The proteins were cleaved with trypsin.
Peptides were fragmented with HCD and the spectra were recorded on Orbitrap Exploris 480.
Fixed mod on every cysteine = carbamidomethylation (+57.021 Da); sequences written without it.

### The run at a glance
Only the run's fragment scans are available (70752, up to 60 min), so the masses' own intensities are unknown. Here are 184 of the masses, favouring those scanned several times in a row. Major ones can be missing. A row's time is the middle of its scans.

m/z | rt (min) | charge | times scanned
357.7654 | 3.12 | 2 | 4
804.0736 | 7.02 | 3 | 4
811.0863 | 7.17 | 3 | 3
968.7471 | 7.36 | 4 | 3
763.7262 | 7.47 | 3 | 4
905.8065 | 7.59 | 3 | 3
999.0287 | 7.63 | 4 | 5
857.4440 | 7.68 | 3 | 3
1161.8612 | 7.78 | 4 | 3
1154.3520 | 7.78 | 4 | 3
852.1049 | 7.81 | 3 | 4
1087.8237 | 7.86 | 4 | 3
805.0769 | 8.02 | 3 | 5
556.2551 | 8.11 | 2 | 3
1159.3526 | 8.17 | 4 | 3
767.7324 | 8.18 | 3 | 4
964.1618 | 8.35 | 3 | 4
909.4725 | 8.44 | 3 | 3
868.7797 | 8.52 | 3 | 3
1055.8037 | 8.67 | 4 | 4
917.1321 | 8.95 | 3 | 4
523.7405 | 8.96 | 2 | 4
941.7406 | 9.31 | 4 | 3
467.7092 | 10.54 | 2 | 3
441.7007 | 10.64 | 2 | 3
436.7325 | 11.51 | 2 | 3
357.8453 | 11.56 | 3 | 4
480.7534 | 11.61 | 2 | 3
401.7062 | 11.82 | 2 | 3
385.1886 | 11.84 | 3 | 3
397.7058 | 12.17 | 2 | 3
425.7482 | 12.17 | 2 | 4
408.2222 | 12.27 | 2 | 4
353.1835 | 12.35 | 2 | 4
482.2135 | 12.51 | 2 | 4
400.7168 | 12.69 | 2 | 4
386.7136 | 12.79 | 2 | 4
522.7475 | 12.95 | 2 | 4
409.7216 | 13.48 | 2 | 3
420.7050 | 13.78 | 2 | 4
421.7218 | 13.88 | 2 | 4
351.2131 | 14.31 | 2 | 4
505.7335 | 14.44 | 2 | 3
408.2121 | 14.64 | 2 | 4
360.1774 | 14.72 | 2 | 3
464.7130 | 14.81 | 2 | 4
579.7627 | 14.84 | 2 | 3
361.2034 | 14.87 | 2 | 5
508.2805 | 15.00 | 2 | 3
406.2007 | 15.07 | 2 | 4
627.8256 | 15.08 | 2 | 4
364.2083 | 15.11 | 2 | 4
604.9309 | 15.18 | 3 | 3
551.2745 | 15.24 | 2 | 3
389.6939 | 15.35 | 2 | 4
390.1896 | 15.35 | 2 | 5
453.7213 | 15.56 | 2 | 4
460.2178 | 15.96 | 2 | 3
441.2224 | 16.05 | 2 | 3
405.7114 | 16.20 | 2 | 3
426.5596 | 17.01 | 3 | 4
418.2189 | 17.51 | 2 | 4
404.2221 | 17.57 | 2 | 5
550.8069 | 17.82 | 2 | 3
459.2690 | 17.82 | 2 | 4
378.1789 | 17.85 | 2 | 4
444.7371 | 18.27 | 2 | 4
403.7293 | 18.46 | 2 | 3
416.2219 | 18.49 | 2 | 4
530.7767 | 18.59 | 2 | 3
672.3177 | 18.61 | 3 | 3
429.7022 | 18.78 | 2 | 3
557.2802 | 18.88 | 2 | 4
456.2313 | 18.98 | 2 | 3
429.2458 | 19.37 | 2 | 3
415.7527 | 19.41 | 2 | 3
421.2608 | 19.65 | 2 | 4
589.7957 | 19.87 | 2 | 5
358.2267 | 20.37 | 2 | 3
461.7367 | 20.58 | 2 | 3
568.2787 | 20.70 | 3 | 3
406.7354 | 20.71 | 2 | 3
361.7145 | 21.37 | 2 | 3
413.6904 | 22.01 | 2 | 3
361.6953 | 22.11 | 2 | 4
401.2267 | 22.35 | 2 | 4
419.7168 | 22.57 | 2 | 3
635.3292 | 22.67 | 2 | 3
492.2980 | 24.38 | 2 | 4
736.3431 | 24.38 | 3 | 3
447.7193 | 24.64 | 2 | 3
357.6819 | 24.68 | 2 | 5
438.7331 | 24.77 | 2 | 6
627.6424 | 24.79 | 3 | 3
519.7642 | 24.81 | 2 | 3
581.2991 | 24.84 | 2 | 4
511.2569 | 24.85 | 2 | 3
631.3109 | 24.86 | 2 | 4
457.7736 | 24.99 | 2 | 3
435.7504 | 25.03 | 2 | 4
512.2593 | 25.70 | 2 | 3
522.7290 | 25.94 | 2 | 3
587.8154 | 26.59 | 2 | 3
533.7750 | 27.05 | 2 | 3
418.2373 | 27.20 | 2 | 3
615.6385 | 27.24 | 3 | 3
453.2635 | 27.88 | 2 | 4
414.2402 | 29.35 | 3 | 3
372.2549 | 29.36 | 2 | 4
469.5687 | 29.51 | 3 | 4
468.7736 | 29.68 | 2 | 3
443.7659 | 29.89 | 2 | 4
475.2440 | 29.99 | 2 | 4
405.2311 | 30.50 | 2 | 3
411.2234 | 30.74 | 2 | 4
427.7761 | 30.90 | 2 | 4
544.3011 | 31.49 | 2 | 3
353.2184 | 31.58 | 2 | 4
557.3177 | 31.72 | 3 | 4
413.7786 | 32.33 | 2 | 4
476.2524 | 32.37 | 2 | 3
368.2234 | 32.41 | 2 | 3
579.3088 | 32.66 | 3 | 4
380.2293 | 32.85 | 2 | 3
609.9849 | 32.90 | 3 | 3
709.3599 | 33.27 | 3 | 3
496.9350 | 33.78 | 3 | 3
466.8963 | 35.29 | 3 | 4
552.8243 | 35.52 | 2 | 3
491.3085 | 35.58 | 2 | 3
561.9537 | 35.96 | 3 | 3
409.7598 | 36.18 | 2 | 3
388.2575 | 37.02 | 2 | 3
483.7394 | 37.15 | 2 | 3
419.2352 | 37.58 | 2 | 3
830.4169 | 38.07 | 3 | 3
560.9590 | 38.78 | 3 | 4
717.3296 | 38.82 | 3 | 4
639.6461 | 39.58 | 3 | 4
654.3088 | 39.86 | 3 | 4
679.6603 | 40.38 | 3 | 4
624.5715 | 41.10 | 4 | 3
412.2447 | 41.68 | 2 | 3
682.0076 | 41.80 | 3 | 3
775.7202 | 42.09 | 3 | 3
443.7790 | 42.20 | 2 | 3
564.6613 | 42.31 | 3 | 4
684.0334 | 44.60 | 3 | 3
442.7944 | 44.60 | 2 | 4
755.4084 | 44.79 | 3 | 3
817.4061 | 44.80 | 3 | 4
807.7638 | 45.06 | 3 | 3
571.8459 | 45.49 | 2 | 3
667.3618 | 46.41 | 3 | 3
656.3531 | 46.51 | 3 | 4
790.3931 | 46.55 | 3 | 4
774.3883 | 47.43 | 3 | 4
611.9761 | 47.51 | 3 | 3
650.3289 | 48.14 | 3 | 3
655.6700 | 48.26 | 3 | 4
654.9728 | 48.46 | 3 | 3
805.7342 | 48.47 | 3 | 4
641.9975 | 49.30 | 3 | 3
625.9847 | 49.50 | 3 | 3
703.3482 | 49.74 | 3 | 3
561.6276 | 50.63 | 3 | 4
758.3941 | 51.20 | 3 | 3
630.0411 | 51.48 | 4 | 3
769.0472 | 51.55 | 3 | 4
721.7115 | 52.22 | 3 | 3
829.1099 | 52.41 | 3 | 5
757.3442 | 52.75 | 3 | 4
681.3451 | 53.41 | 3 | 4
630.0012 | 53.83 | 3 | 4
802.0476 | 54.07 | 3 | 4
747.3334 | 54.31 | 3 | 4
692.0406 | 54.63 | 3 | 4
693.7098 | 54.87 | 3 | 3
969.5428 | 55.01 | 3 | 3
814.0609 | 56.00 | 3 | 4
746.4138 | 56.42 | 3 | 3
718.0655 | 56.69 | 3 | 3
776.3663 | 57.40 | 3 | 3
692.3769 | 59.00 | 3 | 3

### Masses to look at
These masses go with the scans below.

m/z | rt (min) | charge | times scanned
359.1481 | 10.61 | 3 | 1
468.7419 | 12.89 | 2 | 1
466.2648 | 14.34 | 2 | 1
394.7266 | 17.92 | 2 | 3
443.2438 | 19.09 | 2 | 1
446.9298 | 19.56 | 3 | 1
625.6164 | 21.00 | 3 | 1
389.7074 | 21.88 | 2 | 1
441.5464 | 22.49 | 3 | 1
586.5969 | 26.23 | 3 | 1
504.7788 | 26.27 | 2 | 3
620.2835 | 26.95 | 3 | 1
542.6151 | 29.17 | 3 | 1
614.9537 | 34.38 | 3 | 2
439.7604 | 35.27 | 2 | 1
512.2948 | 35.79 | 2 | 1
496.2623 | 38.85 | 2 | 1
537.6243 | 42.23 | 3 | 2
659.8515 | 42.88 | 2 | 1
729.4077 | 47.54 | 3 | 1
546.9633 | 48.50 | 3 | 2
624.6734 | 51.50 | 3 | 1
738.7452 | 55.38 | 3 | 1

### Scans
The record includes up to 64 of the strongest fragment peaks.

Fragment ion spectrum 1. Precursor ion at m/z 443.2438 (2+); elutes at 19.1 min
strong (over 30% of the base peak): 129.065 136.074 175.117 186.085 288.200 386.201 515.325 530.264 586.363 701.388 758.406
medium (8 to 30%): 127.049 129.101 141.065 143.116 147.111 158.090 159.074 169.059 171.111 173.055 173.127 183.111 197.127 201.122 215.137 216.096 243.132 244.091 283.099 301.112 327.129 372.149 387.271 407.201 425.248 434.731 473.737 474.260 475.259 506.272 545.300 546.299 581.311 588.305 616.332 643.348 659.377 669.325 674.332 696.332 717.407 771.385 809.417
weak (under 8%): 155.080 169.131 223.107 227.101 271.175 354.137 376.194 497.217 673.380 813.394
Assignment: unknown

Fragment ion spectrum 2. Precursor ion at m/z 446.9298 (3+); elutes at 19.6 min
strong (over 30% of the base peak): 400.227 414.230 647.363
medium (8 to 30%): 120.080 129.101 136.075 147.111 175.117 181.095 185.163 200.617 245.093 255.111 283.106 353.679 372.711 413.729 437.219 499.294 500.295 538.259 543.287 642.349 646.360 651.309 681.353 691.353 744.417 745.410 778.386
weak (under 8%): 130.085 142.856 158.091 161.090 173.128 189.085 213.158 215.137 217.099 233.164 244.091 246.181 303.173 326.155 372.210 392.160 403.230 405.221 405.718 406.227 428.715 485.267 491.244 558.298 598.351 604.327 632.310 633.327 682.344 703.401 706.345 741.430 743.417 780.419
Assignment: KLGADIVVHSATK
Certainty: 0.90
Fragment annotation: [(129.101, "y(1)-18"), (130.085, "y(1)-17"), (147.111, "y(1)"), (406.227, "y(4)"), (485.267, "b(5)"), (543.287, "y(5)"), (598.351, "b(6)"), (642.349, "y(6)"), (741.430, "y(7)")]

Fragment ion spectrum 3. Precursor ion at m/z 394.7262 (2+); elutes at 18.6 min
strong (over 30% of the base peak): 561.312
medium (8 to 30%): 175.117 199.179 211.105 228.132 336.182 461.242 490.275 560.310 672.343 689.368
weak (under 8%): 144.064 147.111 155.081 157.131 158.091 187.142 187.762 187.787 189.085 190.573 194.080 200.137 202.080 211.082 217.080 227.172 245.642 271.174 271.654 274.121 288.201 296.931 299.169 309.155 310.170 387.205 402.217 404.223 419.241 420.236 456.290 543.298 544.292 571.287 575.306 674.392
Assignment: VQAAMLR
Certainty: 0.99
Fragment annotation: [(158.091, "y(1)-17"), (175.117, "y(1)"), (200.137, "a(2)"), (211.105, "b(2)-17"), (228.132, "b(2)"), (245.642, "y(4)(2+)"), (271.174, "a(3)"), (274.121, "int(AAM)"), (288.201, "y(2)"), (299.169, "b(3)"), (387.205, "int(AAML)"), (402.217, "y(3)-17"), (419.241, "y(3)"), (490.275, "y(4)"), (544.292, "y(5)-17"), (561.312, "y(5)"), (672.343, "y(6)-17"), (689.368, "y(6)")]

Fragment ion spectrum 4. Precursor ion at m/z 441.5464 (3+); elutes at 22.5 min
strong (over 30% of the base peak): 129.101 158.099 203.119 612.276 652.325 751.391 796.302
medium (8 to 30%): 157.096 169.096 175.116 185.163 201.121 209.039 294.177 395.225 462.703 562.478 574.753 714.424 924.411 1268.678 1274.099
Assignment: VGELKDDDFER
Certainty: 0.85
Other possibilities: none of these (0.15)
Fragment annotation: [(129.101, "a(2)"), (157.096, "b(2)"), (175.116, "y(1)"), (462.703, "y(7)(2+)"), (574.753, "b(10)(2+)"), (612.276, "y(10)(2+)"), (796.302, "y(6)"), (924.411, "y(7)")]

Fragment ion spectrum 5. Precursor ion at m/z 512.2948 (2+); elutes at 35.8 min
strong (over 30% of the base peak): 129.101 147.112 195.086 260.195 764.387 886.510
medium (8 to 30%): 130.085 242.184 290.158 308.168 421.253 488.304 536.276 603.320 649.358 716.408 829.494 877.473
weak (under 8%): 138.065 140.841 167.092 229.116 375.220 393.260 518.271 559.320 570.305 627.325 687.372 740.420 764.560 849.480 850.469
Assignment: HGLIDLDIK
Certainty: 0.99
Fragment annotation: [(129.101, "y(1)-18"), (130.085, "y(1)-17"), (147.112, "y(1)"), (167.092, "a(2)"), (195.086, "b(2)"), (229.116, "int(ID)"), (242.184, "y(2)-18"), (260.195, "y(2)"), (290.158, "b(3)-18"), (308.168, "b(3)"), (375.220, "y(3)"), (421.253, "b(4)"), (488.304, "y(4)"), (518.271, "b(5)-18"), (536.276, "b(5)"), (649.358, "b(6)"), (716.408, "y(6)"), (764.387, "b(7)"), (829.494, "y(7)"), (849.480, "a(8)"), (877.473, "b(8)"), (886.510, "y(8)")]

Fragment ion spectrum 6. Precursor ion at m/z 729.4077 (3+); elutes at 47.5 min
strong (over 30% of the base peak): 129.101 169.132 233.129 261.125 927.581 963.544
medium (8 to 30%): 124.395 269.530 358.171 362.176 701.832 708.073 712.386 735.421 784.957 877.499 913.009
Assignment: M(ox)LTANAVDLGEKPSVLSAILK
Certainty: 0.90
Fragment annotation: [(129.101, "y(1)-18"), (233.129, "a(2)"), (261.125, "b(2)"), (358.171, "int(TANA)"), (362.176, "b(3)"), (708.073, "parent-64(3+)"), (735.421, "y(14)(2+)"), (784.957, "y(15)(2+)"), (877.499, "y(17)(2+)"), (913.009, "y(18)(2+)"), (927.581, "y(9)"), (963.544, "y(19)(2+)")]

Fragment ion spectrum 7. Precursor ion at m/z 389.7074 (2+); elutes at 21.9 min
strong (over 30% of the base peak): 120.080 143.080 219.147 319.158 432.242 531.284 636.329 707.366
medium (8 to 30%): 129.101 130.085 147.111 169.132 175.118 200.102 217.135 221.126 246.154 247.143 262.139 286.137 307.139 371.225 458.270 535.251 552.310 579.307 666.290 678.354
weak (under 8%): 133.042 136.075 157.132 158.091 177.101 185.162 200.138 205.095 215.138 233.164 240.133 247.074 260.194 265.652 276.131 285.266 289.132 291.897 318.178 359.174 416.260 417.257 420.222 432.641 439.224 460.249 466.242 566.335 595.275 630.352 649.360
Assignment: AAGFLGDK
Certainty: 0.99
Fragment annotation: [(120.080, "imm F"), (129.101, "y(1)-18"), (130.085, "y(1)-17"), (143.080, "b(2)"), (147.111, "y(1)"), (177.101, "int(GF-28)"), (200.102, "b(3)"), (205.095, "int(GF)"), (262.139, "y(2)"), (276.131, "int(AGF)"), (286.137, "int(LGD)"), (318.178, "int(GFL)"), (319.158, "y(3)"), (432.242, "y(4)"), (460.249, "b(5)"), (579.307, "y(5)"), (636.329, "y(6)"), (707.366, "y(7)")]

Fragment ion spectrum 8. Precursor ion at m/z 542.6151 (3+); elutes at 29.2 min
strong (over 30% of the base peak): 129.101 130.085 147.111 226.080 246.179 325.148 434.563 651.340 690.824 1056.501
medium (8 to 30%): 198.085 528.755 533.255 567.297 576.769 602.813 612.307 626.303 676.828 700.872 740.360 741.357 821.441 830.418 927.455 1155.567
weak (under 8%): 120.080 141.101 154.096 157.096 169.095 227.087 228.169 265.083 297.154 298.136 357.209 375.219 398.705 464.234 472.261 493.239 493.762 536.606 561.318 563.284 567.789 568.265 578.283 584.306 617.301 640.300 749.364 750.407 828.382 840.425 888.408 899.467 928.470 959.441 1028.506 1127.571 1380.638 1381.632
Assignment: QD(-h2o)VPAFRPGDSVEVK
Certainty: 0.90
Fragment annotation: [(120.080, "imm F"), (129.101, "y(1)-18"), (130.085, "y(1)-17"), (141.101, "int(PA-28)"), (147.111, "y(1)"), (169.095, "int(PA)"), (198.085, "a(2)"), (226.080, "b(2)"), (228.169, "y(2)-18"), (246.179, "y(2)"), (297.154, "a(3)"), (325.148, "b(3)"), (357.209, "y(3)-18"), (375.219, "y(3)"), (398.705, "b(7)(2+)"), (434.563, "y(12)(3+)"), (472.261, "int(PAFR)"), (493.239, "b(5)"), (493.762, "y(9)(2+)"), (533.255, "b(10)(2+)"), (536.606, "parent-18(3+)"), (561.318, "y(5)"), (567.297, "y(10)(2+)"), (576.769, "b(11)(2+)"), (602.813, "y(11)(2+)"), (612.307, "a(6)"), (617.301, "b(12)-18(2+)"), (626.303, "b(12)(2+)"), (640.300, "b(6)"), (651.340, "y(12)(2+)"), (690.824, "b(13)(2+)"), (700.872, "y(13)(2+)"), (740.360, "b(14)(2+)"), (830.418, "y(8)"), (1380.638, "b(13)"), (1381.632, "b(13) iso1")]

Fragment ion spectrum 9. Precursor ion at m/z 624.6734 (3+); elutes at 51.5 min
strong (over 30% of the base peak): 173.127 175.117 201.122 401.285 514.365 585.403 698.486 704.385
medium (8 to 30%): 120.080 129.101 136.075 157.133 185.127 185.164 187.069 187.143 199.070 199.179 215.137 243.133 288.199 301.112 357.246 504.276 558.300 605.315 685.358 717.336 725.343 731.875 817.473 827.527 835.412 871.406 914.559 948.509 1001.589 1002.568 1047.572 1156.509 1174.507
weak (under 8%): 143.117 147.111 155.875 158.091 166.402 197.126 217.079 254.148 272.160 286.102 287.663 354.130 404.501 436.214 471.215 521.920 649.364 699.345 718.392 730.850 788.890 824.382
Assignment: ITGLN(deam)GQGESSELALLLR
Certainty: 0.90
Fragment annotation: [(157.133, "int(LA-28)"), (158.091, "y(1)-17"), (175.117, "y(1)"), (185.127, "int(LA)"), (187.069, "int(GE)"), (187.143, "a(2)"), (197.126, "b(2)-18"), (199.070, "int(ES-18)"), (215.137, "b(2)"), (217.079, "int(ES)"), (243.133, "int(EL)"), (254.148, "b(3)-18"), (272.160, "b(3)"), (288.199, "y(2)"), (301.112, "int(N(deam)GQ)"), (401.285, "y(3)"), (514.365, "y(4)"), (585.403, "y(5)"), (698.486, "y(6)"), (725.343, "b(8)-17"), (827.527, "y(7)"), (871.406, "b(9)"), (914.559, "y(8)"), (1001.589, "y(9)"), (1156.509, "b(12)-18"), (1174.507, "b(12)")]

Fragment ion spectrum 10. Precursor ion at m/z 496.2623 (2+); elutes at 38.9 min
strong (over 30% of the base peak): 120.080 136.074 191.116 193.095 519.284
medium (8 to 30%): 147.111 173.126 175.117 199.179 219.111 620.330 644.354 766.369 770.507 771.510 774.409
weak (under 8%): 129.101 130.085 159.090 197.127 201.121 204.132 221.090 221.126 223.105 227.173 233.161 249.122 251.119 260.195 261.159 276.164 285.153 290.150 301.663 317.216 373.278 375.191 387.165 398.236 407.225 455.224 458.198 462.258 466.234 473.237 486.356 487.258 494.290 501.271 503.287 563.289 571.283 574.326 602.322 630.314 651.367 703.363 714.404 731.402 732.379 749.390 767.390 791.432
Assignment: (pyro)-QLFTGSVTR
Certainty: 0.99
Fragment annotation: [(120.080, "imm F"), (175.117, "y(1)"), (197.127, "a(2)"), (276.164, "y(2)"), (301.663, "y(6)-18(2+)"), (455.224, "b(4)-18"), (462.258, "y(4)"), (473.237, "b(4)"), (487.258, "parent-18(2+)"), (501.271, "y(5)-18"), (519.284, "y(5)"), (602.322, "y(6)-18"), (620.330, "y(6)"), (749.390, "y(7)-18"), (767.390, "y(7)")]

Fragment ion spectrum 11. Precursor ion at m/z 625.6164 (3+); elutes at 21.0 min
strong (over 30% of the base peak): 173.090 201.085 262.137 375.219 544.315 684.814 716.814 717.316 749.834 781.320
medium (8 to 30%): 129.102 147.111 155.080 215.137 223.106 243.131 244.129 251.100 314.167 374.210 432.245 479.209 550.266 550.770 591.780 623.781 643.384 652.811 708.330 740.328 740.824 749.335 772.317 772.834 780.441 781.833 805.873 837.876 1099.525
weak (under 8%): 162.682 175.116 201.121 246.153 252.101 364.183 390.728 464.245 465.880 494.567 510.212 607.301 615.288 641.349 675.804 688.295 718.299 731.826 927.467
Assignment: AEIEGEM(ox)GDM(ox)HVGLQAR
Certainty: 0.99
Fragment annotation: [(173.090, "a(2)"), (175.116, "y(1)"), (201.085, "b(2)"), (215.137, "int(EI-28)"), (243.131, "int(EI)"), (246.153, "y(2)"), (314.167, "b(3)"), (374.210, "y(3)"), (390.728, "y(7)(2+)"), (432.245, "y(8)-64(2+)"), (464.245, "y(8)(2+)"), (544.315, "y(5)"), (550.266, "y(10)(2+)"), (550.770, "y(10)(2+) iso1"), (591.780, "y(11)-64(2+)"), (623.781, "y(11)(2+)"), (643.384, "y(6)"), (684.814, "y(13)-64(2+)"), (688.295, "y(12)(2+)"), (716.814, "y(13)(2+)"), (717.316, "y(13)(2+) iso1"), (749.335, "y(14)-64(2+)"), (749.834, "y(14)-64(2+) iso1"), (772.317, "y(14)-18(2+)"), (780.441, "y(7)"), (781.320, "y(14)(2+)"), (805.873, "y(15)-64(2+)"), (837.876, "y(15)(2+)"), (927.467, "y(8)"), (1099.525, "y(10)")]

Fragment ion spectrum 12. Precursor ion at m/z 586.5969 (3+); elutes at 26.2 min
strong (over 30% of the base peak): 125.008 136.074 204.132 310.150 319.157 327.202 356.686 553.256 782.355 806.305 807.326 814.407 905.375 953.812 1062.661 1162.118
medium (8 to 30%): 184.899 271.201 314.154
Assignment: ATHYMSDVATQYADGK
Certainty: 0.90
Fragment annotation: [(136.074, "imm Y"), (204.132, "y(2)"), (310.150, "b(3)"), (319.157, "y(3)"), (553.256, "y(5)"), (782.355, "y(7)"), (806.305, "b(7)"), (905.375, "b(8)")]

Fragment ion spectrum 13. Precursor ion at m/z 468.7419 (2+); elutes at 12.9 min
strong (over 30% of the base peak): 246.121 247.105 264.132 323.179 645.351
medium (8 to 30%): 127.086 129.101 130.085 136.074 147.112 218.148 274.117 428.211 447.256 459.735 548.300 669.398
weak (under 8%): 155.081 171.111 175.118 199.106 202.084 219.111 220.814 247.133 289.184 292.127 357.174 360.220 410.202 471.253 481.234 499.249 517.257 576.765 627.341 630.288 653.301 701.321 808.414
Assignment: QYPTSAAAK
Certainty: 0.99
Fragment annotation: [(129.101, "y(1)-18"), (130.085, "y(1)-17"), (136.074, "imm Y"), (147.112, "y(1)"), (171.111, "int(PT-28)"), (199.106, "int(PT)"), (218.148, "y(2)"), (264.132, "a(2)"), (274.117, "b(2)-18"), (289.184, "y(3)"), (292.127, "b(2)"), (323.179, "y(7)(2+)"), (357.174, "int(PTSA)"), (360.220, "y(4)"), (428.211, "int(PTSAA)"), (447.256, "y(5)"), (459.735, "parent-18(2+)"), (499.249, "int(PTSAAA)"), (548.300, "y(6)"), (627.341, "y(7)-18"), (630.288, "b(6)-18"), (645.351, "y(7)"), (701.321, "b(7)-18"), (808.414, "y(8)")]

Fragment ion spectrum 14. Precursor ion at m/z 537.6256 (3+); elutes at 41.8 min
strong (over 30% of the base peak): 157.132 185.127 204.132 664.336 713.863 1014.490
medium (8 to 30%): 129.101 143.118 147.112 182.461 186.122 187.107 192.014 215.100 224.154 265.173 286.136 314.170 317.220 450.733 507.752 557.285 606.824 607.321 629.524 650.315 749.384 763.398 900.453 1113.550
Assignment: LAVDVVNHLDMSLGK
Certainty: 0.99
Fragment annotation: [(129.101, "y(1)-18"), (147.112, "y(1)"), (157.132, "a(2)"), (185.127, "b(2)"), (186.122, "y(2)-18"), (187.107, "y(2)-17"), (204.132, "y(2)"), (215.100, "int(VD)"), (286.136, "int(AVD)"), (314.170, "int(VDV)"), (317.220, "y(3)"), (450.733, "y(8)(2+)"), (507.752, "y(9)(2+)"), (557.285, "y(10)(2+)"), (606.824, "y(11)(2+)"), (607.321, "y(11)(2+) iso1"), (650.315, "y(6)"), (664.336, "y(12)(2+)"), (713.863, "y(13)(2+)"), (749.384, "y(14)(2+)"), (763.398, "y(7)"), (900.453, "y(8)"), (1014.490, "y(9)"), (1113.550, "y(10)")]

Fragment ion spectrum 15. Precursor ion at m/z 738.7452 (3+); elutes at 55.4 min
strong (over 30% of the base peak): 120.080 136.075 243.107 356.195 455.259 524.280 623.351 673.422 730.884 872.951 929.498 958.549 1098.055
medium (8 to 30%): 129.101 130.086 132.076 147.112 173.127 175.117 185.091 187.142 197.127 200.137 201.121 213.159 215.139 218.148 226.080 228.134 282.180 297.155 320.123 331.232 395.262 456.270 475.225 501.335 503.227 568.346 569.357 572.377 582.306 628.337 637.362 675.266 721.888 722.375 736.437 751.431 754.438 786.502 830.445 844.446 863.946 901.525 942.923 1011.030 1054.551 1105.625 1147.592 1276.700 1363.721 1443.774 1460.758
Assignment: NQLVISVPSGNFGDLTAGLLAK
Certainty: 0.99
Fragment annotation: [(120.080, "imm F"), (129.101, "y(1)-18"), (130.086, "y(1)-17"), (147.112, "y(1)"), (185.091, "int(PS)"), (187.142, "int(LT-28)"), (197.127, "int(VP)"), (200.137, "y(2)-18"), (201.121, "y(2)-17"), (213.159, "int(LV)"), (215.139, "int(LT)"), (218.148, "y(2)"), (226.080, "b(2)-17"), (243.107, "b(2)"), (320.123, "int(FGD)"), (331.232, "y(3)"), (356.195, "b(3)"), (455.259, "b(4)"), (501.335, "y(5)"), (568.346, "b(5)"), (572.377, "y(6)"), (637.362, "b(6)-18"), (673.422, "y(7)"), (721.888, "y(15)-18(2+)"), (722.375, "y(15)-17(2+)"), (730.884, "y(15)(2+)"), (736.437, "b(7)-18"), (754.438, "b(7)"), (786.502, "y(8)"), (901.525, "y(9)"), (958.549, "y(10)"), (1105.625, "y(11)"), (1276.700, "y(13)"), (1363.721, "y(14)"), (1460.758, "y(15)")]

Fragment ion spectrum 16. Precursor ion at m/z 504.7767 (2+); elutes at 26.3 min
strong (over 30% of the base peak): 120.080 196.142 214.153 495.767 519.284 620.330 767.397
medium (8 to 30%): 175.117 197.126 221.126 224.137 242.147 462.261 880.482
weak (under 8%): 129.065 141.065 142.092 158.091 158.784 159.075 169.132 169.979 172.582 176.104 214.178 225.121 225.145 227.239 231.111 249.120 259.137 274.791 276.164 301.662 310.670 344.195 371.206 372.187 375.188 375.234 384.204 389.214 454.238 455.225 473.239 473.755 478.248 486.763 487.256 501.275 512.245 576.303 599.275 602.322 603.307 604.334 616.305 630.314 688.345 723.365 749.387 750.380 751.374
Relative to scan 10, this peptide measures about 17.03 Da heavier. The peaks in common include scan 10's y(1), y(2), y(4), y(5), y(6) and y(7).
Assignment: QLFTGSVTR
Certainty: 0.99
Fragment annotation: [(120.080, "imm F"), (141.065, "int(TG-18)"), (158.091, "y(1)-17"), (159.075, "int(TG)"), (175.117, "y(1)"), (214.153, "a(2)"), (221.126, "int(FT-28)"), (224.137, "b(2)-18"), (225.121, "b(2)-17"), (231.111, "int(FT-18)"), (242.147, "b(2)"), (249.120, "int(FT)"), (259.137, "y(2)-17"), (276.164, "y(2)"), (301.662, "y(6)-18(2+)"), (310.670, "y(6)(2+)"), (371.206, "b(3)-18"), (372.187, "b(3)-17"), (375.234, "y(3)"), (384.204, "y(7)(2+)"), (389.214, "b(3)"), (462.261, "y(4)"), (473.239, "b(4)-17"), (495.767, "parent-18(2+)"), (501.275, "y(5)-18"), (519.284, "y(5)"), (602.322, "y(6)-18"), (603.307, "y(6)-17"), (616.305, "b(6)-18"), (620.330, "y(6)"), (749.387, "y(7)-18"), (767.397, "y(7)"), (880.482, "y(8)")]

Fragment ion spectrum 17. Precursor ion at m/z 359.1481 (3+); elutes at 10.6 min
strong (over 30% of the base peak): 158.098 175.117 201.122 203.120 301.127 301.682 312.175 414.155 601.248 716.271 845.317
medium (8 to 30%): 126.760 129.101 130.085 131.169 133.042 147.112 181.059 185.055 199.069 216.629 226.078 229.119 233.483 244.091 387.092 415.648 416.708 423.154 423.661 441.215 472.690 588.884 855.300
Assignment: MVEDCEHR
Certainty: 0.99
Fragment annotation: [(133.042, "imm C(cam)"), (175.117, "y(1)"), (203.120, "a(2)"), (301.127, "y(4)(2+)"), (312.175, "y(2)"), (414.155, "y(6)-18(2+)"), (423.154, "y(6)(2+)"), (441.215, "y(3)"), (472.690, "y(7)(2+)"), (601.248, "y(4)"), (716.271, "y(5)"), (845.317, "y(6)")]

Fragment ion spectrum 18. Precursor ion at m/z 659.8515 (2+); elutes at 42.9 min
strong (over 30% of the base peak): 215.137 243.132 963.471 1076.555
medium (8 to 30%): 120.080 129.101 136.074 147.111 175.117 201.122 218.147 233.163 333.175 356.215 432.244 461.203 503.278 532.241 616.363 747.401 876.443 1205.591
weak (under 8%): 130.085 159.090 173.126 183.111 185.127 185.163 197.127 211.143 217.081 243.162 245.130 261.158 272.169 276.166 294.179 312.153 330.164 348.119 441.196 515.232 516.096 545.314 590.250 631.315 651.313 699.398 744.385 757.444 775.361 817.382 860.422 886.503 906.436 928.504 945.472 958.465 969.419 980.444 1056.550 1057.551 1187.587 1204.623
Assignment: IELSEMIAVDAK
Certainty: 0.99
Fragment annotation: [(129.101, "y(1)-18"), (130.085, "y(1)-17"), (147.111, "y(1)"), (185.127, "int(IA)"), (201.122, "y(2)-17"), (215.137, "a(2)"), (217.081, "int(SE)"), (218.147, "y(2)"), (243.132, "b(2)"), (245.130, "int(MI)"), (312.153, "int(ELS-18)"), (330.164, "int(ELS)"), (333.175, "y(3)"), (348.119, "int(SEM)"), (356.215, "b(3)"), (432.244, "y(4)"), (461.203, "int(LSEM)"), (503.278, "y(5)"), (616.363, "y(6)"), (747.401, "y(7)"), (876.443, "y(8)"), (945.472, "y(9)-18"), (963.471, "y(9)"), (1076.555, "y(10)"), (1187.587, "y(11)-18"), (1205.591, "y(11)")]

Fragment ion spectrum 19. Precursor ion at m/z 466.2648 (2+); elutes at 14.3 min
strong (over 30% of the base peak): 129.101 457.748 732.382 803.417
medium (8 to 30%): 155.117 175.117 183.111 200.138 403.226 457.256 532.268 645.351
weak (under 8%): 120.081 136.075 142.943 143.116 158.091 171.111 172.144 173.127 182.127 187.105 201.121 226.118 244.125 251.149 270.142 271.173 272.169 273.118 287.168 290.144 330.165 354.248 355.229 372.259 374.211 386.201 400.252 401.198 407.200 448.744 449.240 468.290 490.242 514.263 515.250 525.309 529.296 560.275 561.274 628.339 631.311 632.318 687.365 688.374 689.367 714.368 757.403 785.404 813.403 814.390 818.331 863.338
Assignment: KASIEIDR
Certainty: 0.99
Fragment annotation: [(158.091, "y(1)-17"), (172.144, "a(2)"), (173.127, "int(SI-28)"), (175.117, "y(1)"), (182.127, "b(2)-18"), (183.111, "b(2)-17"), (200.138, "b(2)"), (201.121, "int(SI)"), (270.142, "b(3)-17"), (273.118, "y(2)-17"), (287.168, "b(3)"), (290.144, "y(2)"), (330.165, "int(SIE)"), (372.259, "a(4)"), (386.201, "y(3)-17"), (400.252, "b(4)"), (401.198, "int(ASIE)"), (403.226, "y(3)"), (457.256, "parent-18(2+)"), (457.748, "parent-17(2+)"), (514.263, "y(4)-18"), (529.296, "b(5)"), (532.268, "y(4)"), (645.351, "y(5)"), (714.368, "y(6)-18"), (732.382, "y(6)"), (757.403, "b(7)"), (785.404, "y(7)-18"), (803.417, "y(7)")]

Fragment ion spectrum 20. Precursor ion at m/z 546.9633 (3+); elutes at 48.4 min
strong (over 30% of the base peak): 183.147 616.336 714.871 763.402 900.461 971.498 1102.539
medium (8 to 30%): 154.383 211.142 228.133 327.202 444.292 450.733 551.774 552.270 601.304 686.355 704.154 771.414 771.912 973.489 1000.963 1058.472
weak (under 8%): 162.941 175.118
Assignment: PLGGIVMAHFGDLVGR
Certainty: 0.99
Fragment annotation: [(175.118, "y(1)"), (183.147, "a(2)"), (211.142, "b(2)"), (228.133, "int(LGG)"), (327.202, "int(GGIV)"), (444.292, "y(4)"), (450.733, "y(8)(2+)"), (551.774, "y(10)(2+)"), (552.270, "y(10)(2+) iso1"), (601.304, "y(11)(2+)"), (616.336, "y(6)"), (686.355, "y(13)(2+)"), (714.871, "y(14)(2+)"), (763.402, "y(7)"), (771.414, "y(15)(2+)"), (771.912, "y(15)(2+) iso1"), (900.461, "y(8)"), (971.498, "y(9)"), (1102.539, "y(10)")]

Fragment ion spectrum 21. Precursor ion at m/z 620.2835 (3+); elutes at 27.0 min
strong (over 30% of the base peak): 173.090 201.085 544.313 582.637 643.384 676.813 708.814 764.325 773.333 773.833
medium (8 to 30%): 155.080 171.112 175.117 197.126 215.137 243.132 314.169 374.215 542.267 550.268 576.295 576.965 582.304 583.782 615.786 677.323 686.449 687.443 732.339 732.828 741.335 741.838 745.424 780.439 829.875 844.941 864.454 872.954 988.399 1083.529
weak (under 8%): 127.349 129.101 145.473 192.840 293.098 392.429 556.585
Relative to scan 11, the neutral mass is about 16.00 Da lighter. The peaks in common include that scan's b(2), b(3), y(1), y(3), y(5), y(6) and y(7). Shifted by that mass, divided by the ion's charge: that scan's y(10) to 1083.529, y(10)(2+) to 542.267, y(11)(2+) to 615.786, y(13)(2+) to 708.814, y(14)(2+) to 773.333.
Assignment: AEIEGEM(ox)GDMHVGLQAR
Certainty: 0.98
Fragment annotation: [(171.112, "int(GL)"), (173.090, "a(2)"), (175.117, "y(1)"), (201.085, "b(2)"), (215.137, "int(EI-28)"), (243.132, "int(EI)"), (314.169, "b(3)"), (374.215, "y(3)"), (542.267, "y(10)(2+)"), (544.313, "y(5)"), (583.782, "y(11)-64(2+)"), (615.786, "y(11)(2+)"), (643.384, "y(6)"), (676.813, "y(13)-64(2+)"), (708.814, "y(13)(2+)"), (741.335, "y(14)-64(2+)"), (741.838, "y(14)-64(2+) iso1"), (764.325, "y(14)-18(2+)"), (773.333, "y(14)(2+)"), (773.833, "y(14)(2+) iso1"), (780.439, "y(7)"), (829.875, "y(15)(2+)"), (1083.529, "y(10)")]

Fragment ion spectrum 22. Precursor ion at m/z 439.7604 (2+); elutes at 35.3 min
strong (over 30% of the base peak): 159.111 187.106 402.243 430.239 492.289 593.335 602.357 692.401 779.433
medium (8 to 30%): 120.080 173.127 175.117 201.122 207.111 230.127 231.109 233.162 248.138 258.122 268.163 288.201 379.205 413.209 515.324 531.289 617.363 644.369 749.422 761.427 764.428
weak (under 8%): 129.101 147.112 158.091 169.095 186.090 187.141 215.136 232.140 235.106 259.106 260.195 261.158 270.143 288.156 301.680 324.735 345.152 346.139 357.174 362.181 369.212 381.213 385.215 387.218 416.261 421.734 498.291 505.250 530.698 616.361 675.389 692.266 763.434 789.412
Assignment: VSVTIFGR
Certainty: 0.99
Fragment annotation: [(120.080, "imm F"), (158.091, "y(1)-17"), (159.111, "a(2)"), (169.095, "b(2)-18"), (173.127, "int(VT-28)"), (175.117, "y(1)"), (187.106, "b(2)"), (187.141, "int(TI-28)"), (201.122, "int(VT)"), (215.136, "int(TI)"), (232.140, "y(2)"), (233.162, "int(IF-28)"), (261.158, "int(IF)"), (268.163, "b(3)-18"), (362.181, "y(3)-17"), (369.212, "b(4)-18"), (379.205, "y(3)"), (381.213, "y(7)-18(2+)"), (387.218, "b(4)"), (492.289, "y(4)"), (593.335, "y(5)"), (692.401, "y(6)"), (761.427, "y(7)-18"), (779.433, "y(7)")]

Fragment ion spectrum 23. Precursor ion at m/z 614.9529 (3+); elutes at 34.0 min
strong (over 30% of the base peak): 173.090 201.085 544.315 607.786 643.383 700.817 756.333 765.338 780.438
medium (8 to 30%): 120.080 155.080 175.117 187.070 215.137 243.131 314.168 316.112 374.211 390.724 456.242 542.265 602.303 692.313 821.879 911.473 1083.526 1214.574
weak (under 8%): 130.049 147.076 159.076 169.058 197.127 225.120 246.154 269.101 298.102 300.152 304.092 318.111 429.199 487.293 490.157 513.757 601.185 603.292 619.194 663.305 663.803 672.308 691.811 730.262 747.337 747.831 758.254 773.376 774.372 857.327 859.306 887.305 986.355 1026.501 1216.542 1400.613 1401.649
Compared with scan 21, the neutral mass is about 15.99 Da lighter. Shared peaks include scan 21's b(3), y(1), y(3), y(5), y(6), y(7), y(10) and y(10)(2+). Moved by the same mass, divided by the ion's charge: scan 21's y(11)(2+) to 607.786, y(13)(2+) to 700.817, y(14)(2+) to 765.338, y(15)(2+) to 821.879.
Assignment: AEIEGEMGDMHVGLQAR
Certainty: 0.99
Fragment annotation: [(159.076, "int(EG-28)"), (169.058, "int(EG-18)"), (173.090, "a(2)"), (175.117, "y(1)"), (187.070, "int(EG)"), (201.085, "b(2)"), (215.137, "int(EI-28)"), (225.120, "int(EI-18)"), (243.131, "int(EI)"), (246.154, "y(2)"), (298.102, "int(EGE-18)"), (300.152, "int(IEG)"), (304.092, "int(MGD)"), (314.168, "b(3)"), (316.112, "int(EGE)"), (318.111, "int(GEM)"), (374.211, "y(3)"), (390.724, "y(7)(2+)"), (456.242, "y(8)(2+)"), (487.293, "y(4)"), (513.757, "y(9)(2+)"), (542.265, "y(10)(2+)"), (544.315, "y(5)"), (607.786, "y(11)(2+)"), (643.383, "y(6)"), (663.305, "y(12)-18(2+)"), (672.308, "y(12)(2+)"), (691.811, "y(13)-18(2+)"), (692.313, "y(13)-18(2+) iso1"), (700.817, "y(13)(2+)"), (756.333, "y(14)-18(2+)"), (765.338, "y(14)(2+)"), (780.438, "y(7)"), (821.879, "y(15)(2+)"), (911.473, "y(8)"), (1026.501, "y(9)"), (1083.526, "y(10)"), (1214.574, "y(11)")]

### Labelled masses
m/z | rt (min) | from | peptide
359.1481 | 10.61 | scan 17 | MVEDCEHR
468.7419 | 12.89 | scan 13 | QYPTSAAAK
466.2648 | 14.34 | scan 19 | KASIEIDR
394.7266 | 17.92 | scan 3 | VQAAMLR
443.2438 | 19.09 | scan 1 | no label
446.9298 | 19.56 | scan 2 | KLGADIVVHSATK
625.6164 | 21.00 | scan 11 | AEIEGEM(ox)GDM(ox)HVGLQAR
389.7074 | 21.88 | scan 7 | AAGFLGDK
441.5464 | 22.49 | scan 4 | VGELKDDDFER
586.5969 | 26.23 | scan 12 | ATHYMSDVATQYADGK
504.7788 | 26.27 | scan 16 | QLFTGSVTR
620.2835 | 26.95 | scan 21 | AEIEGEM(ox)GDMHVGLQAR
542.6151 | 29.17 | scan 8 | QD(-h2o)VPAFRPGDSVEVK
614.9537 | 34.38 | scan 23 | AEIEGEMGDMHVGLQAR
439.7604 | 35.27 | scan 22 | VSVTIFGR
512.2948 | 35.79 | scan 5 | HGLIDLDIK
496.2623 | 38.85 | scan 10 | (pyro)-QLFTGSVTR
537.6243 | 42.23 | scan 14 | LAVDVVNHLDMSLGK
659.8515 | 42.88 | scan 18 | IELSEMIAVDAK
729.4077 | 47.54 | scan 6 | M(ox)LTANAVDLGEKPSVLSAILK
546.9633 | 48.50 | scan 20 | PLGGIVMAHFGDLVGR
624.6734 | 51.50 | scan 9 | ITGLN(deam)GQGESSELALLLR
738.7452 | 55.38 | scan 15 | NQLVISVPSGNFGDLTAGLLAK